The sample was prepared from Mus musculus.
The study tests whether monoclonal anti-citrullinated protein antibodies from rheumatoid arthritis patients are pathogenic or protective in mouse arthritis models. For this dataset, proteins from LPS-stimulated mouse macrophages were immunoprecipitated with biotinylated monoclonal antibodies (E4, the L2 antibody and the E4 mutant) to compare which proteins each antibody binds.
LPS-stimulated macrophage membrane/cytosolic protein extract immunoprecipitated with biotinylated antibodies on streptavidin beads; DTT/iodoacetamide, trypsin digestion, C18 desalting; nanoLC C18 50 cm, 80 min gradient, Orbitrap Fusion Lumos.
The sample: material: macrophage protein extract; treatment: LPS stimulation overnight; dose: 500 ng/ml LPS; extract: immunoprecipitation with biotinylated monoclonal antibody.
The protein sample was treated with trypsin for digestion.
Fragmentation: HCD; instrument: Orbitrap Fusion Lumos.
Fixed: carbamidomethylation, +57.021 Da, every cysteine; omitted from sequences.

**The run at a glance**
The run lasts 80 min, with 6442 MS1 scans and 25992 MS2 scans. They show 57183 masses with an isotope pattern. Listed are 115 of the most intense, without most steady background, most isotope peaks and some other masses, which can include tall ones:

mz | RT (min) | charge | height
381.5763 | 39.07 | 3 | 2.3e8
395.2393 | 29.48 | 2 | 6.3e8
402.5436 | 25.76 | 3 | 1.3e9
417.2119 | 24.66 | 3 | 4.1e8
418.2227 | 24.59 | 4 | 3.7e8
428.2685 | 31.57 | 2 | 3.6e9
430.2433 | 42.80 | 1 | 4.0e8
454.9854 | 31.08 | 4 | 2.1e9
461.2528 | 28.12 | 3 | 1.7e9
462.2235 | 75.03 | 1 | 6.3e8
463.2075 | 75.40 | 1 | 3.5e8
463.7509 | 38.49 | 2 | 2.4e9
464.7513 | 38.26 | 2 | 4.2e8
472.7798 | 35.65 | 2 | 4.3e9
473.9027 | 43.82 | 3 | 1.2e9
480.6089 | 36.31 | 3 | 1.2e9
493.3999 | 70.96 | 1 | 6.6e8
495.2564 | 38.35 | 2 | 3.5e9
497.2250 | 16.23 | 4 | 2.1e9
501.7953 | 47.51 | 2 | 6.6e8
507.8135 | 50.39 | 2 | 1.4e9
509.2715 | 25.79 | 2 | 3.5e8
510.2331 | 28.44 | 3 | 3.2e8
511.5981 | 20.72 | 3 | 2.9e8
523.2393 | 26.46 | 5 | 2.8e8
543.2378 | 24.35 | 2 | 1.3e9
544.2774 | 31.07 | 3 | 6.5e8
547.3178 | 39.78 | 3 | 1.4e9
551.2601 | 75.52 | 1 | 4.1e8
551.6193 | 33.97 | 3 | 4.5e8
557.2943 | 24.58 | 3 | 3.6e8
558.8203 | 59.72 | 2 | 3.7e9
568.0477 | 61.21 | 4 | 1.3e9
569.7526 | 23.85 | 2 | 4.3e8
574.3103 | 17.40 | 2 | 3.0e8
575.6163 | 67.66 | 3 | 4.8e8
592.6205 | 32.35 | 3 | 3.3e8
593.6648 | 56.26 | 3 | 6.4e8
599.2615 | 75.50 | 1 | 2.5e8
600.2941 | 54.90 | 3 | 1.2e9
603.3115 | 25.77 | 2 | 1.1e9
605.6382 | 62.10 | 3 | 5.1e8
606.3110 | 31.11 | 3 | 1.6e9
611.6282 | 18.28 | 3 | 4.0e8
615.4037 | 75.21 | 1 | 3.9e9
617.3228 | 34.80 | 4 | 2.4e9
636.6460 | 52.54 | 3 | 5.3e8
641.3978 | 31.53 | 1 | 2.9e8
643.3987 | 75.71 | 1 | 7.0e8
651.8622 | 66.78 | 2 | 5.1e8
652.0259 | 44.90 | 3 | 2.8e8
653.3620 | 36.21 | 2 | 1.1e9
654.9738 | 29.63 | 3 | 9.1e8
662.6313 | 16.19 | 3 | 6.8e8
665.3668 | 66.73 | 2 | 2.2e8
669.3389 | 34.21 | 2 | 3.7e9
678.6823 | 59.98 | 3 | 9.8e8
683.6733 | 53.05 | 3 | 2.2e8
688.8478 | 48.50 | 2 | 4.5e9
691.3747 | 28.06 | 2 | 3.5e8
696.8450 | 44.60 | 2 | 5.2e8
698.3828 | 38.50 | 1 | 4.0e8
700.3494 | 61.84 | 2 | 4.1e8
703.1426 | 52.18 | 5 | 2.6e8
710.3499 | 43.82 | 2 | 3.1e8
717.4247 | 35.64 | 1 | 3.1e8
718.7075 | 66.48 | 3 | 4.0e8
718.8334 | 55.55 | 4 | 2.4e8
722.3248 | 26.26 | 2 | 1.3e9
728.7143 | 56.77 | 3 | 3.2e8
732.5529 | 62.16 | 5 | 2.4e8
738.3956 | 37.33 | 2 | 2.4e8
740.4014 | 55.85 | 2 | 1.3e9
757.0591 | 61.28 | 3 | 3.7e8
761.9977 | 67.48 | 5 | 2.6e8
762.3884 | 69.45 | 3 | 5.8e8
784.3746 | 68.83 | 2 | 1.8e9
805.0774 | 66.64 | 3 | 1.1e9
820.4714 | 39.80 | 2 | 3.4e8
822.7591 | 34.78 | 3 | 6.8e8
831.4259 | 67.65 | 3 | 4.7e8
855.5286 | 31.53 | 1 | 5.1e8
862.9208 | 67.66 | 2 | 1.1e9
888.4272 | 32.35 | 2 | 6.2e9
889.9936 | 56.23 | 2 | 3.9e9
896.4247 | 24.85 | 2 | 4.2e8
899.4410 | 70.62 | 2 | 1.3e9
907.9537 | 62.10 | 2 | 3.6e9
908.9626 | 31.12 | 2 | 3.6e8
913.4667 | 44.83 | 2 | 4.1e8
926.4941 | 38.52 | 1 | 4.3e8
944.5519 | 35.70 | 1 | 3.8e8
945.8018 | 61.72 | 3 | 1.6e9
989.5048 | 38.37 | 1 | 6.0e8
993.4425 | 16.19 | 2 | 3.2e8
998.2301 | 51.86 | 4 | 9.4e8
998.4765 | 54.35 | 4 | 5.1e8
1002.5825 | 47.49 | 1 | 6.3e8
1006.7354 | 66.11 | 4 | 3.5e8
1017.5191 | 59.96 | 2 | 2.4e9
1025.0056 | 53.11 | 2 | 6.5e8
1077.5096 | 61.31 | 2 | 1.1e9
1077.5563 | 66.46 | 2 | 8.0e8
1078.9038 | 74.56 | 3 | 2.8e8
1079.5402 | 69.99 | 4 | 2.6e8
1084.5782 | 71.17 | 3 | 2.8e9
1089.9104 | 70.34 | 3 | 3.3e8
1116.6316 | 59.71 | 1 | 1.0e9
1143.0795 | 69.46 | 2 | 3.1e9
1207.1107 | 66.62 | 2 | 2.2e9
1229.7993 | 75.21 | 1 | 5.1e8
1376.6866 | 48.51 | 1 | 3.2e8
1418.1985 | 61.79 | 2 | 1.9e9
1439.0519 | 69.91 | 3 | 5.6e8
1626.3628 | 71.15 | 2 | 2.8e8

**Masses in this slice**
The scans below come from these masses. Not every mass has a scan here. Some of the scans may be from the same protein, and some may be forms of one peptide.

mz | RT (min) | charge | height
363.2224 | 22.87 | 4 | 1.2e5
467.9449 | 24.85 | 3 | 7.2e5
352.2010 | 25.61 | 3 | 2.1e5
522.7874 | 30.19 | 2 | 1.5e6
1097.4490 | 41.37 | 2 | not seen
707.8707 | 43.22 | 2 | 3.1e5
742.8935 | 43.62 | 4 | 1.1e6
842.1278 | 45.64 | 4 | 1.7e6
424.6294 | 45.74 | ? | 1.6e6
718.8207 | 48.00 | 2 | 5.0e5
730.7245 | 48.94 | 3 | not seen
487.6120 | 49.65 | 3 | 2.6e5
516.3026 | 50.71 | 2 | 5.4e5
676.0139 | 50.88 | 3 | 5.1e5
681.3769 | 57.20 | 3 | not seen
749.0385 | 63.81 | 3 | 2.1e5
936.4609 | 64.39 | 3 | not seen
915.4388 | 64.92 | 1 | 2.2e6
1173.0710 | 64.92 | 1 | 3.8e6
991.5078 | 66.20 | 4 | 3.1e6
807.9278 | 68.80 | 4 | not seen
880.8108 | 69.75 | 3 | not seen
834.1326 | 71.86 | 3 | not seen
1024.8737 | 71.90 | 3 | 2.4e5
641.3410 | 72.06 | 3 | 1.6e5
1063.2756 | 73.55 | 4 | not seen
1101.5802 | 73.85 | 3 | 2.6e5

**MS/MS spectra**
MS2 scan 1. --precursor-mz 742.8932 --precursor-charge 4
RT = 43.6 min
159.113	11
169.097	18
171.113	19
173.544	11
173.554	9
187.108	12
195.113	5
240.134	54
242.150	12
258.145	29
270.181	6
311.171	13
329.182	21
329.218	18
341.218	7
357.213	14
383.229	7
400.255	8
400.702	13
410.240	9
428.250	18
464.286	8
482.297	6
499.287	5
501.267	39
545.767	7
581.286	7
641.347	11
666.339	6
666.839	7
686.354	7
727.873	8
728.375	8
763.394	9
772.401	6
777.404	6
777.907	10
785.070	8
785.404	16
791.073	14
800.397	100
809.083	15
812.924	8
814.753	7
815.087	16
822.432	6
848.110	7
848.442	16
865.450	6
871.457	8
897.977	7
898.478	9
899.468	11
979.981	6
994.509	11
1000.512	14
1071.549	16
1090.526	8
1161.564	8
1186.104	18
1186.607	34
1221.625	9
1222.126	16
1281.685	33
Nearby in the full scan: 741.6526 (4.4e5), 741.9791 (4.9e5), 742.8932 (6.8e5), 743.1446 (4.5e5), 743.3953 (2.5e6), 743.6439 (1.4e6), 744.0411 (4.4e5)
Best hit: VSAVAVAPTSVHSSVGHTPIATVPAMPQEK - fairly high, 90%
What each peak is: 159.11: a2, 169.10: b2-18, 171.11: internal AV, 187.11: b2, 240.13: b3-18, 242.15: internal AVA, 258.15: b3, 270.18: internal VAV, 329.18: internal SAVA, 329.22: a4, 341.22: internal AVAV, 357.21: b4, 383.23: internal TPIA, 400.26: a5, 400.70: y7^2+, 410.24: b5-18, 428.25: b5, 482.30: internal PIATV, 501.27: y4, 641.35: y12^2+, 791.07: y23^3+, 800.40: y7, 814.75: y24^3+, 815.09: y24^3+ M+1, 871.46: y26^3+, 898.48: b28^3+, 899.47: y8, 1000.51: y9, 1071.55: y10, 1186.10: y23^2+, 1186.61: y23^2+ M+1, 1221.63: y24^2+, 1222.13: y24^2+ M+1, 1281.69: y12

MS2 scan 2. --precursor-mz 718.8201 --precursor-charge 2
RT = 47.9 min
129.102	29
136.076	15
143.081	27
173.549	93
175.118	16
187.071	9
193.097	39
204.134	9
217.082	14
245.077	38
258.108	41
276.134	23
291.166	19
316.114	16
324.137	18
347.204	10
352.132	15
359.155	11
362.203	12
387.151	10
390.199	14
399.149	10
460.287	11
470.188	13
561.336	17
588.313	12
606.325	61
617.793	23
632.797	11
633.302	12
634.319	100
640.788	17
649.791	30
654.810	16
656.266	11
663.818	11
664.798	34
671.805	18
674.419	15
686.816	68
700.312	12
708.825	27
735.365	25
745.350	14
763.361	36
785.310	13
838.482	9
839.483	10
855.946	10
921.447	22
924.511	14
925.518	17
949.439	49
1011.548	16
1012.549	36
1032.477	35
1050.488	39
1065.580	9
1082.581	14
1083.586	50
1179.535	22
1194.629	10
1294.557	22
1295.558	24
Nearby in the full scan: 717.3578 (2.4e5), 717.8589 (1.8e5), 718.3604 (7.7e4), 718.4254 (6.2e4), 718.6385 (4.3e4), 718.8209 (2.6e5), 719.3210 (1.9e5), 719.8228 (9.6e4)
Best hit: not identified

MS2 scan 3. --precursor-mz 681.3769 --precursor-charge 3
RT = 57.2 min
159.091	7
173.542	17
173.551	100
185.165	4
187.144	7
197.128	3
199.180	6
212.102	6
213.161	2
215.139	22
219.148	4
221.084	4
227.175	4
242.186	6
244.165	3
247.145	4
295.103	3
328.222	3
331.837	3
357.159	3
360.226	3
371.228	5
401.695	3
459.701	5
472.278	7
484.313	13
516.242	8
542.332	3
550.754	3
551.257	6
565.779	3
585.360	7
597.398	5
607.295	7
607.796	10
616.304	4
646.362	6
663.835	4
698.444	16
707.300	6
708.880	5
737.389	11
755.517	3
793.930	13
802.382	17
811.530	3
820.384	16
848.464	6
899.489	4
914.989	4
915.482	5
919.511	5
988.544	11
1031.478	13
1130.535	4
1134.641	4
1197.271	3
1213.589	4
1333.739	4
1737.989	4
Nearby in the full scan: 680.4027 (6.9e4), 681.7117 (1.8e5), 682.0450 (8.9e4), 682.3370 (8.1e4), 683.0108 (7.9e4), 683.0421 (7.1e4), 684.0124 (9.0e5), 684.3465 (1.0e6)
Best hit: IPEHDLDPNVTIILKEPV - fairly high, 90%
What each peak is: 197.13: y2-18, 215.14: y2, 328.22: internal TII, 371.23: internal LKE, 472.28: y4, 484.31: internal ILKE, 516.24: b9^2+, 565.78: b10^2+, 585.36: y5, 607.30: b11-18^2+, 607.80: b11-18^2+ M+1, 616.30: b11^2+, 663.84: b12-18^2+, 698.44: y6, 707.30: internal PEHDLD, 811.53: y7, 820.38: b7, 1031.48: b9, 1213.59: b11-18

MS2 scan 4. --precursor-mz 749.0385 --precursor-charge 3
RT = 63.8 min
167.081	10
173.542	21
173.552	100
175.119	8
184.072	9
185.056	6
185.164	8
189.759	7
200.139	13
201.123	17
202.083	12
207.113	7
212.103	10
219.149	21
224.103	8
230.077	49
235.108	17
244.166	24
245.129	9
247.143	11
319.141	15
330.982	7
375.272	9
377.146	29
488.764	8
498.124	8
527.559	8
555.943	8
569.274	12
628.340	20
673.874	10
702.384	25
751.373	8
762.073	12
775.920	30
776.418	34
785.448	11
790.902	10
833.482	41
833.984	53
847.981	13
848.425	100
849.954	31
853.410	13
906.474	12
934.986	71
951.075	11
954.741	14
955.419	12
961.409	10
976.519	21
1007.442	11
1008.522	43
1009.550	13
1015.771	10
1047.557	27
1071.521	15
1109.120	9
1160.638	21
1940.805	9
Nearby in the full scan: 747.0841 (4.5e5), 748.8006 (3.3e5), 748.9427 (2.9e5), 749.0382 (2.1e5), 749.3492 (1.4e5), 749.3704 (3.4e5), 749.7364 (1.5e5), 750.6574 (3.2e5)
Best hit: NDFGNFFGSVIAKPFSSGTPR - high, 99%
What each peak is: 175.12: y1, 200.14: internal AK, 202.08: a2, 207.11: y4-17^2+, 230.08: b2, 235.11: internal FS, 245.13: internal PF, 319.14: internal FGN, 377.15: b3, 488.76: y9^2+, 673.87: y13^2+, 702.38: y14^2+, 751.37: y7, 775.92: y15^2+, 776.42: y15^2+ M+1, 848.43: y8, 906.47: y17^2+, 934.99: y18^2+, 976.52: y9, 1008.52: y19^2+, 1047.56: y10, 1160.64: y11

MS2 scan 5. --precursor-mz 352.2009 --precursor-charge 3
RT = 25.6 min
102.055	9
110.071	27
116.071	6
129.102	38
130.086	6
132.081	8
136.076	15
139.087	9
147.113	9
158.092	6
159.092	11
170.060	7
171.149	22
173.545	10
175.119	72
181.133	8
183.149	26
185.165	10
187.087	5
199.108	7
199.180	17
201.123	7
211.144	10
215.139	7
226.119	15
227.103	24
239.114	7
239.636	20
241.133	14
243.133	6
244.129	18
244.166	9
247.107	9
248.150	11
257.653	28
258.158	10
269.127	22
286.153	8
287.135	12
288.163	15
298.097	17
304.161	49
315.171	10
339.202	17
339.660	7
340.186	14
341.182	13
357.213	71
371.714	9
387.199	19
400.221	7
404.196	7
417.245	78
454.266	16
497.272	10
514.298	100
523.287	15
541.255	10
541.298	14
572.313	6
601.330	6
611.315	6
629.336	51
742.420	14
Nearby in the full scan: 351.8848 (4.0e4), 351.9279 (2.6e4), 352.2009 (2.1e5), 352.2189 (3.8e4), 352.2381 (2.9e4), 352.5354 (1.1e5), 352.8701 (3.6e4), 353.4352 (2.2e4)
Best hit: PEKVSIPER - low, 40% or NAILEELPR - very low, 30%
The evidence is split between these peptides.
What each peak is under the best match: 102.06: E immonium, 158.09: y1-17, 175.12: y1, 199.11: a2, 227.10: b2, 257.65: y4^2+, 286.15: y2-18, 287.14: y2-17, 304.16: y2, 339.20: internal EKV-18, 340.19: internal IPE, 357.21: internal EKV, 454.27: b4, 497.27: y4-17, 514.30: y4, 523.29: b5-18, 541.30: b5, 601.33: y5

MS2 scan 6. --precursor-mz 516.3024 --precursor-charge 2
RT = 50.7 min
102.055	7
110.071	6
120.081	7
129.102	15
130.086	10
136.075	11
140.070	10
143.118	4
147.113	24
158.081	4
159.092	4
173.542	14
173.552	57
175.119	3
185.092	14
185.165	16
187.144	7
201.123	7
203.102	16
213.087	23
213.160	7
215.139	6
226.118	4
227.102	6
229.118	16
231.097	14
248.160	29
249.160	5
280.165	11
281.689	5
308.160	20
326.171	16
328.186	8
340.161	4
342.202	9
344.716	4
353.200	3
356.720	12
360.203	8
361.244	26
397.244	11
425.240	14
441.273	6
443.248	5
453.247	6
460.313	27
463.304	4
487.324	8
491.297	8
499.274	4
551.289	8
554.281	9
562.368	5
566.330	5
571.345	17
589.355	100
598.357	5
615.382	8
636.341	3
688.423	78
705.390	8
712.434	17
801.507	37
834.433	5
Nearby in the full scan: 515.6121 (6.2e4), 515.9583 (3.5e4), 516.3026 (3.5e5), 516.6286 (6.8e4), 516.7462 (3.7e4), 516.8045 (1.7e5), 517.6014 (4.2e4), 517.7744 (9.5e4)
Best hit: ETLVEVLTK - high, 99%
What each peak is: 102.06: a1, 129.10: y1-18, 130.09: y1-17, 147.11: y1, 185.17: internal LV-28, 187.14: internal TL-28, 201.12: internal VE-28, 203.10: a2, 213.09: b2-18, 213.16: internal LV, 215.14: internal TL, 229.12: internal VE, 231.10: b2, 248.16: y2, 326.17: b3-18, 328.19: internal VEV, 342.20: internal LVE, 344.72: y6^2+, 361.24: y3, 425.24: b4-18, 441.27: internal LVEV, 443.25: b4, 460.31: y4, 554.28: b5-18, 571.35: y5-18, 589.36: y5, 688.42: y6, 801.51: y7

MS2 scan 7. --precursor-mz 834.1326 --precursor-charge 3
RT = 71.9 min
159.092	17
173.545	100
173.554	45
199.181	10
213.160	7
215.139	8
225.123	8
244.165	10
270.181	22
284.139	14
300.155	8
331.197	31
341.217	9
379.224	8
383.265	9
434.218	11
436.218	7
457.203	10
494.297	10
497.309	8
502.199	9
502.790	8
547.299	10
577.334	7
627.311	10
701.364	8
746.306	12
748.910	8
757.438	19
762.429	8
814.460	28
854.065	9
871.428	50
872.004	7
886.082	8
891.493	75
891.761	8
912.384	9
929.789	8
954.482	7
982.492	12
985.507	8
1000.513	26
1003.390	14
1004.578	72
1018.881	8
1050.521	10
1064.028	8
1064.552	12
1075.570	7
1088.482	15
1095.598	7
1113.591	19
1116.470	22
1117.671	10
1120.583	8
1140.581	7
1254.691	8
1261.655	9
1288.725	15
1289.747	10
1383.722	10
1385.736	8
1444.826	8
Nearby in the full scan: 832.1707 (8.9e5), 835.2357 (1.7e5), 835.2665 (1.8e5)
Best hit: EIGLVSACGIIVGNIIGSGIFVSPK - fairly high, 90%
What each peak is: 215.14: a2, 225.12: b2-18, 244.17: y2, 270.18: internal GLV, 300.16: b3, 331.20: y3, 341.22: internal NII, 383.27: internal IGLV, 494.30: b5-18, 502.79: y10^2+, 577.33: y5, 891.49: y9, 982.49: b10-18, 1000.51: b10, 1004.58: y10, 1113.59: b11, 1117.67: y11, 1288.73: y13, 1383.72: b14

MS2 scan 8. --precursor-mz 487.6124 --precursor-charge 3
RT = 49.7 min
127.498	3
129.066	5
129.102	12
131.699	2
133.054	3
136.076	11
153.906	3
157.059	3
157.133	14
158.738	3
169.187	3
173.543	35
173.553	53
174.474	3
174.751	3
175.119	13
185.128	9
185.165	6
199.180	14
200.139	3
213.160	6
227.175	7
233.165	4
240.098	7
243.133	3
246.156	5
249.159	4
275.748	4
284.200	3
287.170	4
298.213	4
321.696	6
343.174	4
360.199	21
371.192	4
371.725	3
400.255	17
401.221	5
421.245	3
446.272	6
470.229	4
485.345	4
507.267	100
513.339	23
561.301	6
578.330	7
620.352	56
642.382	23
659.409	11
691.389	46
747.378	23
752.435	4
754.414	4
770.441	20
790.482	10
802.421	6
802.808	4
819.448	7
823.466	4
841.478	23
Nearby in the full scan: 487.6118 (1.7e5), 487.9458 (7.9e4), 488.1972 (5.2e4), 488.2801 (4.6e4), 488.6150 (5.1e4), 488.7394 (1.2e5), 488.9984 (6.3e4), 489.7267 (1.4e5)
Best hit: KASLLEQALFNAR - high, 99%
What each peak is: 157.13: internal AL-28, 175.12: y1, 185.13: internal AL, 199.18: internal LL-28, 200.14: b2, 227.18: internal LL, 243.13: internal LE, 246.16: y2, 287.17: b3, 321.70: b6^2+, 343.17: y3-17, 360.20: y3, 371.19: internal LEQ, 400.26: b4, 421.25: b8^2+, 485.35: a5, 507.27: y4, 513.34: b5, 620.35: y5, 642.38: b6, 691.39: y6, 752.44: b7-18, 770.44: b7, 802.42: y7-17, 819.45: y7, 823.47: b8-18, 841.48: b8

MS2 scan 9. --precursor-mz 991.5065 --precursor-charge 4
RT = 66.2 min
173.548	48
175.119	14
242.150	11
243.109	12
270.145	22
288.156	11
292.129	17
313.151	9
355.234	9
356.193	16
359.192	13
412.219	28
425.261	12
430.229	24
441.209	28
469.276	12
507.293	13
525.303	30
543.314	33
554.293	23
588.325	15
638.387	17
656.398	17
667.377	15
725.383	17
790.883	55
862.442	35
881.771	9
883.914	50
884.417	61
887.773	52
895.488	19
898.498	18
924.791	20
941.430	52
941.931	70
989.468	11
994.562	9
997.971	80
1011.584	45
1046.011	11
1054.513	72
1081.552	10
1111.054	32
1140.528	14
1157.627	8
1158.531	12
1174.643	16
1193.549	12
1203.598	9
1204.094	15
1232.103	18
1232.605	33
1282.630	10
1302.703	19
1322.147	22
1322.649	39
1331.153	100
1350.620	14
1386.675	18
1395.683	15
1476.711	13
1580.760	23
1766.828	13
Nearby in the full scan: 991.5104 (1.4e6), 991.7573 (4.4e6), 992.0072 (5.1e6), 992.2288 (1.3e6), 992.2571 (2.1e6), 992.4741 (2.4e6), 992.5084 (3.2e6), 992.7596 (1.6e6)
Best hit: STVAALLQNLYQPTGGQLLLDGEPLTEYDHHYLHR - high, 99%
What each peak is: 175.12: y1, 242.15: internal LQ, 243.11: internal QN, 270.15: b3-18, 288.16: b3, 292.13: internal YQ, 313.15: internal PTGG, 355.23: internal LLQ, 356.19: internal LQN, 359.19: b4, 412.22: b5-18, 425.26: y3, 430.23: b5, 441.21: internal PTGGQ, 469.28: internal LLQN, 525.30: b6-18, 543.31: b6, 554.29: internal PTGGQL, 588.33: y4, 638.39: b7-18, 656.40: b7, 725.38: y5, 790.88: y12^2+, 862.44: y6, 883.91: y14^2+, 884.42: y14^2+ M+1, 887.77: y23^3+, 898.50: b9, 941.43: y15^2+, 941.93: y15^2+ M+1, 994.56: b10-17, 997.97: y16^2+, 1011.58: b10, 1054.51: y17^2+, 1111.05: y18^2+, 1140.53: y8, 1157.63: b11-17, 1174.64: b11, 1203.60: y20^2+, 1204.09: y20^2+ M+1, 1232.10: y21^2+, 1232.61: y21^2+ M+1, 1282.63: y22^2+, 1302.70: b12, 1322.15: y23-18^2+, 1322.65: y23-17^2+, 1331.15: y23^2+, 1386.68: y24-17^2+, 1476.71: y25^2+, 1580.76: y12, 1766.83: y14

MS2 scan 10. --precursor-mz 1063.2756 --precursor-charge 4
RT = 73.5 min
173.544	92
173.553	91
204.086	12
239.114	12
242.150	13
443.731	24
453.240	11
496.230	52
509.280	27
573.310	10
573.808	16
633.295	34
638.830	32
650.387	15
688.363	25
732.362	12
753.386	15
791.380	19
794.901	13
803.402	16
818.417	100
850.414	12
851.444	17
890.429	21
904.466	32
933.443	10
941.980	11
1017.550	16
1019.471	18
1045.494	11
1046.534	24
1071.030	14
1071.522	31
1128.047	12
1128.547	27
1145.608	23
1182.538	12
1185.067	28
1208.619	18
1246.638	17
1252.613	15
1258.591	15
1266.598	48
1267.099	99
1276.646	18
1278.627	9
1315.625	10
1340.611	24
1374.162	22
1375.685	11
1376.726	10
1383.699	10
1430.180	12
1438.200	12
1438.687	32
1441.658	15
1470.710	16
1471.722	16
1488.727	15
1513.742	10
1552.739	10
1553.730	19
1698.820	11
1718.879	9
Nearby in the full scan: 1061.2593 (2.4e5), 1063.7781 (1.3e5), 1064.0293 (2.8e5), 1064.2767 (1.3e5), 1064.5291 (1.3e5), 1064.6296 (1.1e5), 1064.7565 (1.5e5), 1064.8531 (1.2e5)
Best hit: HTAWPPTLLQMVETLYNNGANSIWEHSLLDPASIMSGR - high, 99%
What each peak is: 239.11: b2, 242.15: internal LQ, 443.73: b8-18^2+, 496.23: b4, 509.28: b9^2+, 573.31: b10^2+, 633.30: y6-17, 638.83: b11^2+, 650.39: internal PPTLLQ, 688.36: b12^2+, 791.38: b7, 794.90: b14-17^2+, 803.40: b14^2+, 818.42: y8, 851.44: b15-17^2+, 904.47: b8, 933.44: y9, 1017.55: b9, 1046.53: y10, 1071.03: y20^2+, 1071.52: y20^2+ M+1, 1128.05: y21^2+, 1128.55: y21^2+ M+1, 1145.61: b10, 1185.07: y22^2+, 1246.64: y12, 1266.60: y23^2+, 1267.10: y23^2+ M+1, 1276.65: b11, 1383.70: y13, 1438.20: y26^2+, 1698.82: y15, 1718.88: b15

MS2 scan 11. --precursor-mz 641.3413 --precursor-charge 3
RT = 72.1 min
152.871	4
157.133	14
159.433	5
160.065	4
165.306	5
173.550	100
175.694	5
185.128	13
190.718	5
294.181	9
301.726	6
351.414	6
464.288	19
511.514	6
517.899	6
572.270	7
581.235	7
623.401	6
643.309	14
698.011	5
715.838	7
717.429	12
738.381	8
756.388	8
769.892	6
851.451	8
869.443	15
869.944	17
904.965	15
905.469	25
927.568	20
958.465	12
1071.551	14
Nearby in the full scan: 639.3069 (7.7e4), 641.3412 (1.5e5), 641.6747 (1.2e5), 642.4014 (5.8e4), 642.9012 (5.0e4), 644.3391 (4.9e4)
Best hit: IASITDHLIAMLADYFK - high, 99%
What each peak is: 157.13: a2, 185.13: b2, 294.18: y2, 572.27: y4, 643.31: y5, 738.38: b7, 756.39: y6, 851.45: b8, 869.44: y15^2+, 869.94: y15^2+ M+1, 904.97: y16^2+, 905.47: y16^2+ M+1, 958.47: y8, 1071.55: y9

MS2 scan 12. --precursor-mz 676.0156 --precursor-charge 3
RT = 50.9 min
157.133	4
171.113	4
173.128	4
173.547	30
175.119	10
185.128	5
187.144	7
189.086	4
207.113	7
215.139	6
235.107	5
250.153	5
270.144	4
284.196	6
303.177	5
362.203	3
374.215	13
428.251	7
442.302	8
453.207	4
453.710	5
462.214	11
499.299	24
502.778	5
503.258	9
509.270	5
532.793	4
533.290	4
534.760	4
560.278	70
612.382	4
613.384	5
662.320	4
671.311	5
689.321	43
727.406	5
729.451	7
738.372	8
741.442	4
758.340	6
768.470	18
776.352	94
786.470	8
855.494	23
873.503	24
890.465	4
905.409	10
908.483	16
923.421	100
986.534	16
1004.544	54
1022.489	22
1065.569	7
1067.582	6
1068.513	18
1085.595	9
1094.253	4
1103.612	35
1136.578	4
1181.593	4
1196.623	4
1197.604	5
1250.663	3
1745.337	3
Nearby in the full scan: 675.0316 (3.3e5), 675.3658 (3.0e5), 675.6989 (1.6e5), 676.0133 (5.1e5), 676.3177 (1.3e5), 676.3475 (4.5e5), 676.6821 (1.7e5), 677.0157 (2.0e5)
Best hit: KTLVSTVGSMVFSEGEAQR - high, 99%
What each peak is: 175.12: y1, 187.14: internal TL-28, 189.09: internal ST, 207.11: internal FS-28, 215.14: internal TL, 235.11: internal FS, 303.18: y2, 374.22: y3, 428.25: b9-18^2+, 442.30: b4, 453.21: y8-18^2+, 462.21: y8^2+, 502.78: b10^2+, 503.26: y4, 560.28: y5, 671.31: y6-18, 689.32: y6, 729.45: b7, 758.34: y7-18, 776.35: y7, 786.47: b8, 855.49: b9-18, 873.50: b9, 905.41: y8-18, 923.42: y8, 986.53: b10-18, 1004.54: b10, 1022.49: y9, 1085.60: b11-18, 1103.61: b11

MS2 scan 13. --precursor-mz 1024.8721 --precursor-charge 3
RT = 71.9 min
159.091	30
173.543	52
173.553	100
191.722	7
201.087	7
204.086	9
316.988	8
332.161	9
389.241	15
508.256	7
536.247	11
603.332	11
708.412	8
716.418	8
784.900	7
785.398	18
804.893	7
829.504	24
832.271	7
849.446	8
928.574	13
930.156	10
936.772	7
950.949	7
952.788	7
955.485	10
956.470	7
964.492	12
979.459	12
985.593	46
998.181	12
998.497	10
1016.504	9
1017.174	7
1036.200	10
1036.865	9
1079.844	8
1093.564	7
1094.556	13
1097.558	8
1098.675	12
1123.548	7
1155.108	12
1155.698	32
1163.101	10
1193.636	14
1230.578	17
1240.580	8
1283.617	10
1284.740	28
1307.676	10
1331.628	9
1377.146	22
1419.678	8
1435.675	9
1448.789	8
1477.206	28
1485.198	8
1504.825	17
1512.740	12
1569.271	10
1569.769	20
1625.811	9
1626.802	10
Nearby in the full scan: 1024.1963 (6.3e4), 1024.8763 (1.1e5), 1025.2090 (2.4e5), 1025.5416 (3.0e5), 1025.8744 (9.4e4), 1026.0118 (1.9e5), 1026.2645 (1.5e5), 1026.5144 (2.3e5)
Best hit: VSLTSHPVSWVNNFGYEGLGVLLDVLEK - high, 99%
What each peak is: 159.09: W immonium, 389.24: y3, 603.33: y5, 716.42: y6, 784.90: b14^2+, 804.89: b15-17^2+, 829.50: y7, 928.57: y8, 950.95: b17-17^2+, 979.46: b18-17^2+, 985.59: y9, 1094.56: b10, 1098.68: y10, 1155.70: y11, 1193.64: b11, 1284.74: y12, 1307.68: b12, 1504.83: y14, 1625.81: b15, 1626.80: b15 M+1

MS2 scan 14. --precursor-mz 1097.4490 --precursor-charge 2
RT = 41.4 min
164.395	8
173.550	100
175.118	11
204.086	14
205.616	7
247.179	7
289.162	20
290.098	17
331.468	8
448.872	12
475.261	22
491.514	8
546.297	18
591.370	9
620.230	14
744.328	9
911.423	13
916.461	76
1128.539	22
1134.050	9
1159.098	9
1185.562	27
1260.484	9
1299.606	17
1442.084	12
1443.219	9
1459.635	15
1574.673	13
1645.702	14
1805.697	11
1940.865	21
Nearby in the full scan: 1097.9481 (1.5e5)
Best hit: SSDVCADCNGPDPSWASVNR - high, 99%
What each peak is: 175.12: y1, 289.16: y2, 290.10: b3, 475.26: y4, 546.30: y5, 620.23: b6, 916.46: y8, 1128.54: y10, 1185.56: y11, 1299.61: y12, 1459.64: y13, 1574.67: y14, 1645.70: y15

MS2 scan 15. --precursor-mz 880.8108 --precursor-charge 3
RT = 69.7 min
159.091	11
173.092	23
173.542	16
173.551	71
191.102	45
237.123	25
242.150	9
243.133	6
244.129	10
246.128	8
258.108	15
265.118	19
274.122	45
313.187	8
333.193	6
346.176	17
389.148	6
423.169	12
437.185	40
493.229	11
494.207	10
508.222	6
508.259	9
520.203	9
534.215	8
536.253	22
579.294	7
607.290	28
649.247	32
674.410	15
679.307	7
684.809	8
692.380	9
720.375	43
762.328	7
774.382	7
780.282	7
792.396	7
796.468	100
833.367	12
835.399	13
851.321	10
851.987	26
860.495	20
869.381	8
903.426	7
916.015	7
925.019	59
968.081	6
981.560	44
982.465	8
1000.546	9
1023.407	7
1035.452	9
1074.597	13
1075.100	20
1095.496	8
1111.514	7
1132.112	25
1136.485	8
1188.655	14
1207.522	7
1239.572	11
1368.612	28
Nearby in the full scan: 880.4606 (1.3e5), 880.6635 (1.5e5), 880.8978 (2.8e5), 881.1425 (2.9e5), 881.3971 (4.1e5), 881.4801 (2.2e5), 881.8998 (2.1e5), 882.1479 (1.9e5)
Best hit: TYLDWLEQPFPEAVPSLRPLLR - fairly high, 90%
What each peak is: 159.09: W immonium, 237.12: a2, 265.12: b2, 493.23: b4, 674.41: y12^2+, 679.31: b5, 774.38: b6-18, 792.40: b6, 796.47: y14^2+, 851.99: y15-17^2+, 860.50: y15^2+, 903.43: b7-18, 916.02: y16-18^2+, 925.02: y16^2+, 981.56: y17^2+, 1074.60: y18^2+, 1075.10: y18^2+ M+1, 1132.11: y19^2+, 1188.66: y20^2+

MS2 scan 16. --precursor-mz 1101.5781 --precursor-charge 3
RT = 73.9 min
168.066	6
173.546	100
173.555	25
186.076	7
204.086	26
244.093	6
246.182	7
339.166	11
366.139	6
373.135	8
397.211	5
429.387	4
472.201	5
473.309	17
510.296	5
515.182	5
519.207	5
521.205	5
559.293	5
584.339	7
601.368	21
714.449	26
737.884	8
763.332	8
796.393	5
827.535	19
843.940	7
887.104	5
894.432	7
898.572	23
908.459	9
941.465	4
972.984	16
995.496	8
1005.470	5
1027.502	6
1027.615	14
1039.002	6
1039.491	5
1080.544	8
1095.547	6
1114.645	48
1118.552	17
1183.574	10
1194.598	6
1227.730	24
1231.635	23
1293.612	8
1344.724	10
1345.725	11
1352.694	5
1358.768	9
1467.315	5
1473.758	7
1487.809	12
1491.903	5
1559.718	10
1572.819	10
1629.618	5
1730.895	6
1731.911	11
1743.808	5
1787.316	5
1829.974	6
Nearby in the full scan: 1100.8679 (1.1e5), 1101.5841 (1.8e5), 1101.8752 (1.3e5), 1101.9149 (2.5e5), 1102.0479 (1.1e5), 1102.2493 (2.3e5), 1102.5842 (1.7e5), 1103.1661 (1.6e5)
Best hit: MPYEEIKNIILEVNEEMLSEALIQNLVK - high, 99%
What each peak is: 244.09: internal NE, 246.18: y2, 373.14: internal NEE, 472.20: internal EVNE, 473.31: y4, 519.21: internal PYEE, 521.21: b4, 584.34: y5-17, 601.37: y5, 714.45: y6, 763.33: b6, 827.54: y7, 843.94: b14^2+, 898.57: y8, 908.46: b15^2+, 972.98: b16^2+, 1005.47: b8, 1027.62: y9, 1114.65: y10, 1118.55: b9, 1227.73: y11, 1231.64: b10, 1344.72: b11, 1345.73: b11 M+1, 1358.77: y12, 1473.76: b12, 1487.81: y13, 1572.82: b13, 1730.90: y15, 1731.91: y15 M+1, 1829.97: y16

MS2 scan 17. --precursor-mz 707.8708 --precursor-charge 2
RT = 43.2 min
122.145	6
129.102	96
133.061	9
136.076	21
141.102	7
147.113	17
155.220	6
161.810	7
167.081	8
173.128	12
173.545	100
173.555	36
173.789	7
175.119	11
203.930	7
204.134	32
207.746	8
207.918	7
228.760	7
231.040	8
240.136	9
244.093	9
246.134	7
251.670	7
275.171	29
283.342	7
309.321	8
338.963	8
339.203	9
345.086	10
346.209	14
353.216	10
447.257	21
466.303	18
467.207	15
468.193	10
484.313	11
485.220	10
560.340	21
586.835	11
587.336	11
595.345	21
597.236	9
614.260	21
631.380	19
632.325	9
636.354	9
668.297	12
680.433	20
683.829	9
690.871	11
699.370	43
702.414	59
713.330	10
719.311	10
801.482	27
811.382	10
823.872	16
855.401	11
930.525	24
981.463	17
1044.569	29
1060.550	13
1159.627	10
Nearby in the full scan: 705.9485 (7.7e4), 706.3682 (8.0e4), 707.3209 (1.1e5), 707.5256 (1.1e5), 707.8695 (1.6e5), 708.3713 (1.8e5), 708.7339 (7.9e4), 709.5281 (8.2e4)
Best hit: (-17.03)-QMKNEVAALTAAGK - high, 99%
What each peak is: 129.10: y1-18, 147.11: y1, 204.13: y2, 275.17: y3, 346.21: y4, 447.26: y5, 467.21: b4-18, 468.19: b4-17, 485.22: b4, 560.34: y6, 586.84: y12^2+, 587.34: y12^2+ M+1, 597.24: b5-17, 614.26: b5, 631.38: y7, 702.41: y8, 713.33: b6, 801.48: y9, 855.40: b8, 930.53: y10, 1044.57: y11

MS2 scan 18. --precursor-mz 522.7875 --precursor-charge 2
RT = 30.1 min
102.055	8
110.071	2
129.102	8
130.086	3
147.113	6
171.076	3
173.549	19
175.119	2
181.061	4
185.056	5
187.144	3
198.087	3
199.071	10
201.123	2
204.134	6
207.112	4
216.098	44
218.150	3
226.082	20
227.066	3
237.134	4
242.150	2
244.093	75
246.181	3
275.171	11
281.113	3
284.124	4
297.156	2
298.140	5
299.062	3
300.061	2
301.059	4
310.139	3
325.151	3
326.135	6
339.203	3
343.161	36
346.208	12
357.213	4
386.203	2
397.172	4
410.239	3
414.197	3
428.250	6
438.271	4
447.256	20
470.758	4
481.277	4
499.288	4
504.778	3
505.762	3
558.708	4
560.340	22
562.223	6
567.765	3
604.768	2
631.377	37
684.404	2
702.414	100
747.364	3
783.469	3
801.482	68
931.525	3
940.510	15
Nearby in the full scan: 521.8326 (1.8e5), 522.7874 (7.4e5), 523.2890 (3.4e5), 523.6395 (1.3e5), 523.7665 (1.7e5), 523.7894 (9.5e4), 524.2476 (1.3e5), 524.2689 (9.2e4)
Relative to scan 17, this peptide measures about 370.17 Da lighter. Recurring here: that scan's y2, y3, y4, y5, y6, y7, y8 and y9. Moved by the same mass: that scan's b5 to 244.09 (b2 here), b6 to 343.16 (b3 here).
Best hit: NEVAALTAAGK - high, 99%
What each peak is: 102.06: E immonium, 129.10: y1-18, 130.09: y1-17, 147.11: y1, 204.13: y2, 216.10: a2, 226.08: b2-18, 227.07: b2-17, 242.15: internal VAA, 244.09: b2, 275.17: y3, 325.15: b3-18, 326.14: b3-17, 343.16: b3, 346.21: y4, 357.21: internal AALT, 386.20: a4, 397.17: b4-17, 414.20: b4, 447.26: y5, 560.34: y6, 631.38: y7, 684.40: y8-18, 702.41: y8, 783.47: y9-18, 801.48: y9

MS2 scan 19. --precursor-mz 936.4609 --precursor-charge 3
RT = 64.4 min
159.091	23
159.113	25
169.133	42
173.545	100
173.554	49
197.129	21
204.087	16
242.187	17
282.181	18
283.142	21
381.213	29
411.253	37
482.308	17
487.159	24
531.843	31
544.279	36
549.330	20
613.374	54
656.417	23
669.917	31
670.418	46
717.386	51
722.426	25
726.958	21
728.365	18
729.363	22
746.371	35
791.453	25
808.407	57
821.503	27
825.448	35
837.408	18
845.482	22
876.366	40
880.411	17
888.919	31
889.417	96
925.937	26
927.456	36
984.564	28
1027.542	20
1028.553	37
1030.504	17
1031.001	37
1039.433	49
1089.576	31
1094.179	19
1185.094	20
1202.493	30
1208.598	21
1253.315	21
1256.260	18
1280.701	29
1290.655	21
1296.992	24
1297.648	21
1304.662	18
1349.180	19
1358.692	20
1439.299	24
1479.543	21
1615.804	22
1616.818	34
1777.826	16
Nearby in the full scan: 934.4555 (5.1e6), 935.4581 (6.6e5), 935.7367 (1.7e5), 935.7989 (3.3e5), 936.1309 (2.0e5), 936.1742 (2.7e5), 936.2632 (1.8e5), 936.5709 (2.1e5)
Best hit: unknown

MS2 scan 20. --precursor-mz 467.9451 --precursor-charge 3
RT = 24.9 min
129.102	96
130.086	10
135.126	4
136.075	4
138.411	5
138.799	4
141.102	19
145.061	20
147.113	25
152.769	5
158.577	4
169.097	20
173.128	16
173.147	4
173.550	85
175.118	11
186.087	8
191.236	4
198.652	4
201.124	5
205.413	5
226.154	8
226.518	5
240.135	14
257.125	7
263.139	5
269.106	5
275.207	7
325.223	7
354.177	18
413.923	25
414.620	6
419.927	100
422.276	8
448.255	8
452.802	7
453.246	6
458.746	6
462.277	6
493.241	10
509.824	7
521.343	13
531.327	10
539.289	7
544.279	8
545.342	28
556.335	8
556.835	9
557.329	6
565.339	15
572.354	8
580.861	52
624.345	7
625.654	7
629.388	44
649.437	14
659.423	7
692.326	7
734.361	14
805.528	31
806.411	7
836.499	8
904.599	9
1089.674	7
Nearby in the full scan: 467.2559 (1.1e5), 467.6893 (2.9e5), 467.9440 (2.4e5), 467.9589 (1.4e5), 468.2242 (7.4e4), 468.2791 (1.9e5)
Best hit: GSPAANVGVKVFKK - high, 99%
What each peak is: 129.10: y1-18, 130.09: y1-17, 145.06: b2, 147.11: y1, 240.14: internal PAA, 257.13: internal AAN, 275.21: y2, 325.22: y5^2+, 354.18: internal PAAN, 419.93: y12^3+, 422.28: y3, 452.80: y8^2+, 453.25: internal PAANV, 509.82: y9^2+, 521.34: y4, 545.34: y10^2+, 580.86: y11^2+, 629.39: y12^2+, 649.44: y5, 805.53: y7, 904.60: y8, 1089.67: y10

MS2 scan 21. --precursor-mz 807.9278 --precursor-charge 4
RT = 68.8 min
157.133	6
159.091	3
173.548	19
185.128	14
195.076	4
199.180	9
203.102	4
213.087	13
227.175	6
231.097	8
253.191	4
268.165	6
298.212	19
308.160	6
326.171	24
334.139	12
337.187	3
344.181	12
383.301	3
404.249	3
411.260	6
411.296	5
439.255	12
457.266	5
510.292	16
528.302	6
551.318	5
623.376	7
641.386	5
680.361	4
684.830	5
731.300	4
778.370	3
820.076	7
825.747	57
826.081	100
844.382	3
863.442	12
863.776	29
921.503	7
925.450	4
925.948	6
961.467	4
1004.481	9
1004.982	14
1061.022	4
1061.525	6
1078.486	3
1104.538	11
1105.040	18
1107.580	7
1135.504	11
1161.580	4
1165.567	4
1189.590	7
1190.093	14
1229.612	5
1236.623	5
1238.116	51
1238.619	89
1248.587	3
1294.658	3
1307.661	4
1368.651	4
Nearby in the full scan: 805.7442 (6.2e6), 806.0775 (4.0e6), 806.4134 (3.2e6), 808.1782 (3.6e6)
Best hit: ETLLALLPGLSISAHQNYAEWLQEFKEK - high, 99%
What each peak is: 157.13: internal LA-28, 159.09: W immonium, 185.13: internal LA, 199.18: internal LL-28, 203.10: a2, 213.09: b2-18, 227.18: internal LL, 231.10: b2, 268.17: internal LPG, 298.21: internal LLA, 326.17: b3-18, 344.18: b3, 404.25: y3, 411.30: internal LLAL, 439.26: b4-18, 457.27: b4, 510.29: b5-18, 528.30: b5, 551.32: y4, 623.38: b6-18, 641.39: b6, 680.36: y5, 825.75: y21^3+, 826.08: y21^3+ M+1, 863.44: y22^3+, 863.78: y22^3+ M+1, 921.50: y7, 925.45: y14^2+, 925.95: y14^2+ M+1, 1004.48: y16^2+, 1004.98: y16^2+ M+1, 1061.02: y17^2+, 1061.53: y17^2+ M+1, 1104.54: y18^2+, 1105.04: y18^2+ M+1, 1107.58: y8, 1189.59: y20^2+, 1190.09: y20^2+ M+1, 1229.61: y21-17^2+, 1236.62: y9, 1238.12: y21^2+, 1238.62: y21^2+ M+1, 1294.66: y22^2+, 1307.66: y10

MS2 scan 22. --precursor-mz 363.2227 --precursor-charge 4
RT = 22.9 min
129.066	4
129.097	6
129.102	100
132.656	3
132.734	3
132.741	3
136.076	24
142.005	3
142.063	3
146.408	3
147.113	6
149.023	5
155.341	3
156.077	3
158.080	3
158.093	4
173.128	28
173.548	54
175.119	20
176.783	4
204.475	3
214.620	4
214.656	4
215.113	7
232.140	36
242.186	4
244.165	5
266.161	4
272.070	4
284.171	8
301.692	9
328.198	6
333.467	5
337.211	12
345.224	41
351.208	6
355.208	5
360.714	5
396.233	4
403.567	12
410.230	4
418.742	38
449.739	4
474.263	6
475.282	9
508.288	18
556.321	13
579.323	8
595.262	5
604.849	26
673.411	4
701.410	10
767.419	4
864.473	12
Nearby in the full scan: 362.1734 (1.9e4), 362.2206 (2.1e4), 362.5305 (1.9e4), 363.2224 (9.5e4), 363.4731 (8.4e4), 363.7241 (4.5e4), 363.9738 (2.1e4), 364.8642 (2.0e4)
Best hit: LKPTRKFAYLGR - high, 98%
What each peak is: 136.08: Y immonium, 158.09: y1-17, 175.12: y1, 215.11: y2-17, 232.14: y2, 242.19: b2, 328.20: y3-17, 345.22: y3, 355.21: internal PTR, 403.57: y10^3+, 508.29: y4, 556.32: y9^2+, 579.32: y5, 604.85: y10^2+, 701.41: internal PTRKFA

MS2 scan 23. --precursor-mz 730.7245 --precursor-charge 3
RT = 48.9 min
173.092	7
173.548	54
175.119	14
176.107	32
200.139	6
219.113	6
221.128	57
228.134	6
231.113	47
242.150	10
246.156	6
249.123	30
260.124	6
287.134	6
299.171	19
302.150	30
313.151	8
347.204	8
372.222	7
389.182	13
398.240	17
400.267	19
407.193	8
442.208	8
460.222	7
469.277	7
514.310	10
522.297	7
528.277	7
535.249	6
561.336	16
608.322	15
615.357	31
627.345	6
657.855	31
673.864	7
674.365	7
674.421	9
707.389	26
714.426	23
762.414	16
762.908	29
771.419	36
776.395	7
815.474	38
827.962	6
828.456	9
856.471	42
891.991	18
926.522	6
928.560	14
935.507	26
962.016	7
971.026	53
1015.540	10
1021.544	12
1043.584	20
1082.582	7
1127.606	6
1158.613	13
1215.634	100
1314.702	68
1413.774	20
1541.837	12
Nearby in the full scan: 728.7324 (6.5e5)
Best hit: IM(+15.99)SHLGPHLNVVNLLGACTK - very low, 35%
What each peak is: 231.11: y4-18^2+, 242.15: internal LGA, 398.24: internal NLLG, 608.32: b11^2+, 657.86: b12^2+, 762.41: y7, 762.91: b14-17^2+, 771.42: b14^2+, 827.96: b15^2+, 828.46: b15^2+ M+1, 856.47: b16^2+, 891.99: b17^2+, 1215.63: b11, 1314.70: b12, 1541.84: b14

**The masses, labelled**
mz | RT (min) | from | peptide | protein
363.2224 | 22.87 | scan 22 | LKPTRKFAYLGR | Rpl13a
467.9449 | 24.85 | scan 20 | GSPAANVGVKVFKK | TTR of Bos taurus, a contaminant
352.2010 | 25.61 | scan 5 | PEKVSIPER (only a guess) | -
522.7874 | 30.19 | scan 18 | NEVAALTAAGK | Atp5f1c
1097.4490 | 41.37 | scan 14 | SSDVCADCNGPDPSWASVNR | Git2
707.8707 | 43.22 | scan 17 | (-17.03)-QMKNEVAALTAAGK | Atp5f1c
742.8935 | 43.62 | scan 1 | VSAVAVAPTSVHSSVGHTPIATVPAMPQEK | Rrbp1
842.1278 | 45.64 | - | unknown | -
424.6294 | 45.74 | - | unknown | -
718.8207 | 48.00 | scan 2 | unknown | -
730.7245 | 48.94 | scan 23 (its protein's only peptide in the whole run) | IM(+15.99)SHLGPHLNVVNLLGACTK (only a guess) | Pdgfrb, if the peptide is right (rests on one peptide)
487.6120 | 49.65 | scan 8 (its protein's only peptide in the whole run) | KASLLEQALFNAR | Macf1 (rests on one peptide)
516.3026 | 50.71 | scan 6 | ETLVEVLTK | Myo9b
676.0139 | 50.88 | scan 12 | KTLVSTVGSMVFSEGEAQR | Rrbp1
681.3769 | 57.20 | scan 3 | IPEHDLDPNVTIILKEPV | Rrbp1
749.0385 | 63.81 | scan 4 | NDFGNFFGSVIAKPFSSGTPR | Zc3h7a
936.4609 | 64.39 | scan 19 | unknown | -
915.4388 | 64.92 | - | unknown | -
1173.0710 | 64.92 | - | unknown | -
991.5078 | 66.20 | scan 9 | STVAALLQNLYQPTGGQLLLDGEPLTEYDHHYLHR | Tap2
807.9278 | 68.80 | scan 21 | ETLLALLPGLSISAHQNYAEWLQEFKEK | Rrbp1
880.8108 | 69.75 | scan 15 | TYLDWLEQPFPEAVPSLRPLLR | Mboat7
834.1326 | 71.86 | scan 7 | EIGLVSACGIIVGNIIGSGIFVSPK | Slc7a8
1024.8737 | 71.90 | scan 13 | VSLTSHPVSWVNNFGYEGLGVLLDVLEK | Diaph2
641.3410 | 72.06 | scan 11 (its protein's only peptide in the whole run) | IASITDHLIAMLADYFK | Armc8 (rests on one peptide)
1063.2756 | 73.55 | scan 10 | HTAWPPTLLQMVETLYNNGANSIWEHSLLDPASIMSGR | Git2
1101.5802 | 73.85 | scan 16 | MPYEEIKNIILEVNEEMLSEALIQNLVK | Diaph2

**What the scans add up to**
- Scans 1, 3, 12 and 21: 4 peptides of Ribosome-binding protein 1 (Rrbp1, Q99PL5). These scans cover residues 83-100, 102-131, 854-872 and 1265-1292 of its 1605 residues.
- Scans 10 and 14: 2 peptides of ARF GTPase-activating protein GIT2 (Git2, Q9JLQ2). These scans cover residues 7-26 and 53-90 of its 708 residues.
- Scans 13 and 16: 2 peptides of Protein diaphanous homolog 2 (Diaph2, O70566). These scans cover residues 187-214 and 723-750 of its 1098 residues.
- Scans 17 and 18: 2 peptides of ATP synthase F(1) complex subunit gamma, mitochondrial (Atp5f1c, Q91VR2). These scans cover residues 113-126 of its 298 residues.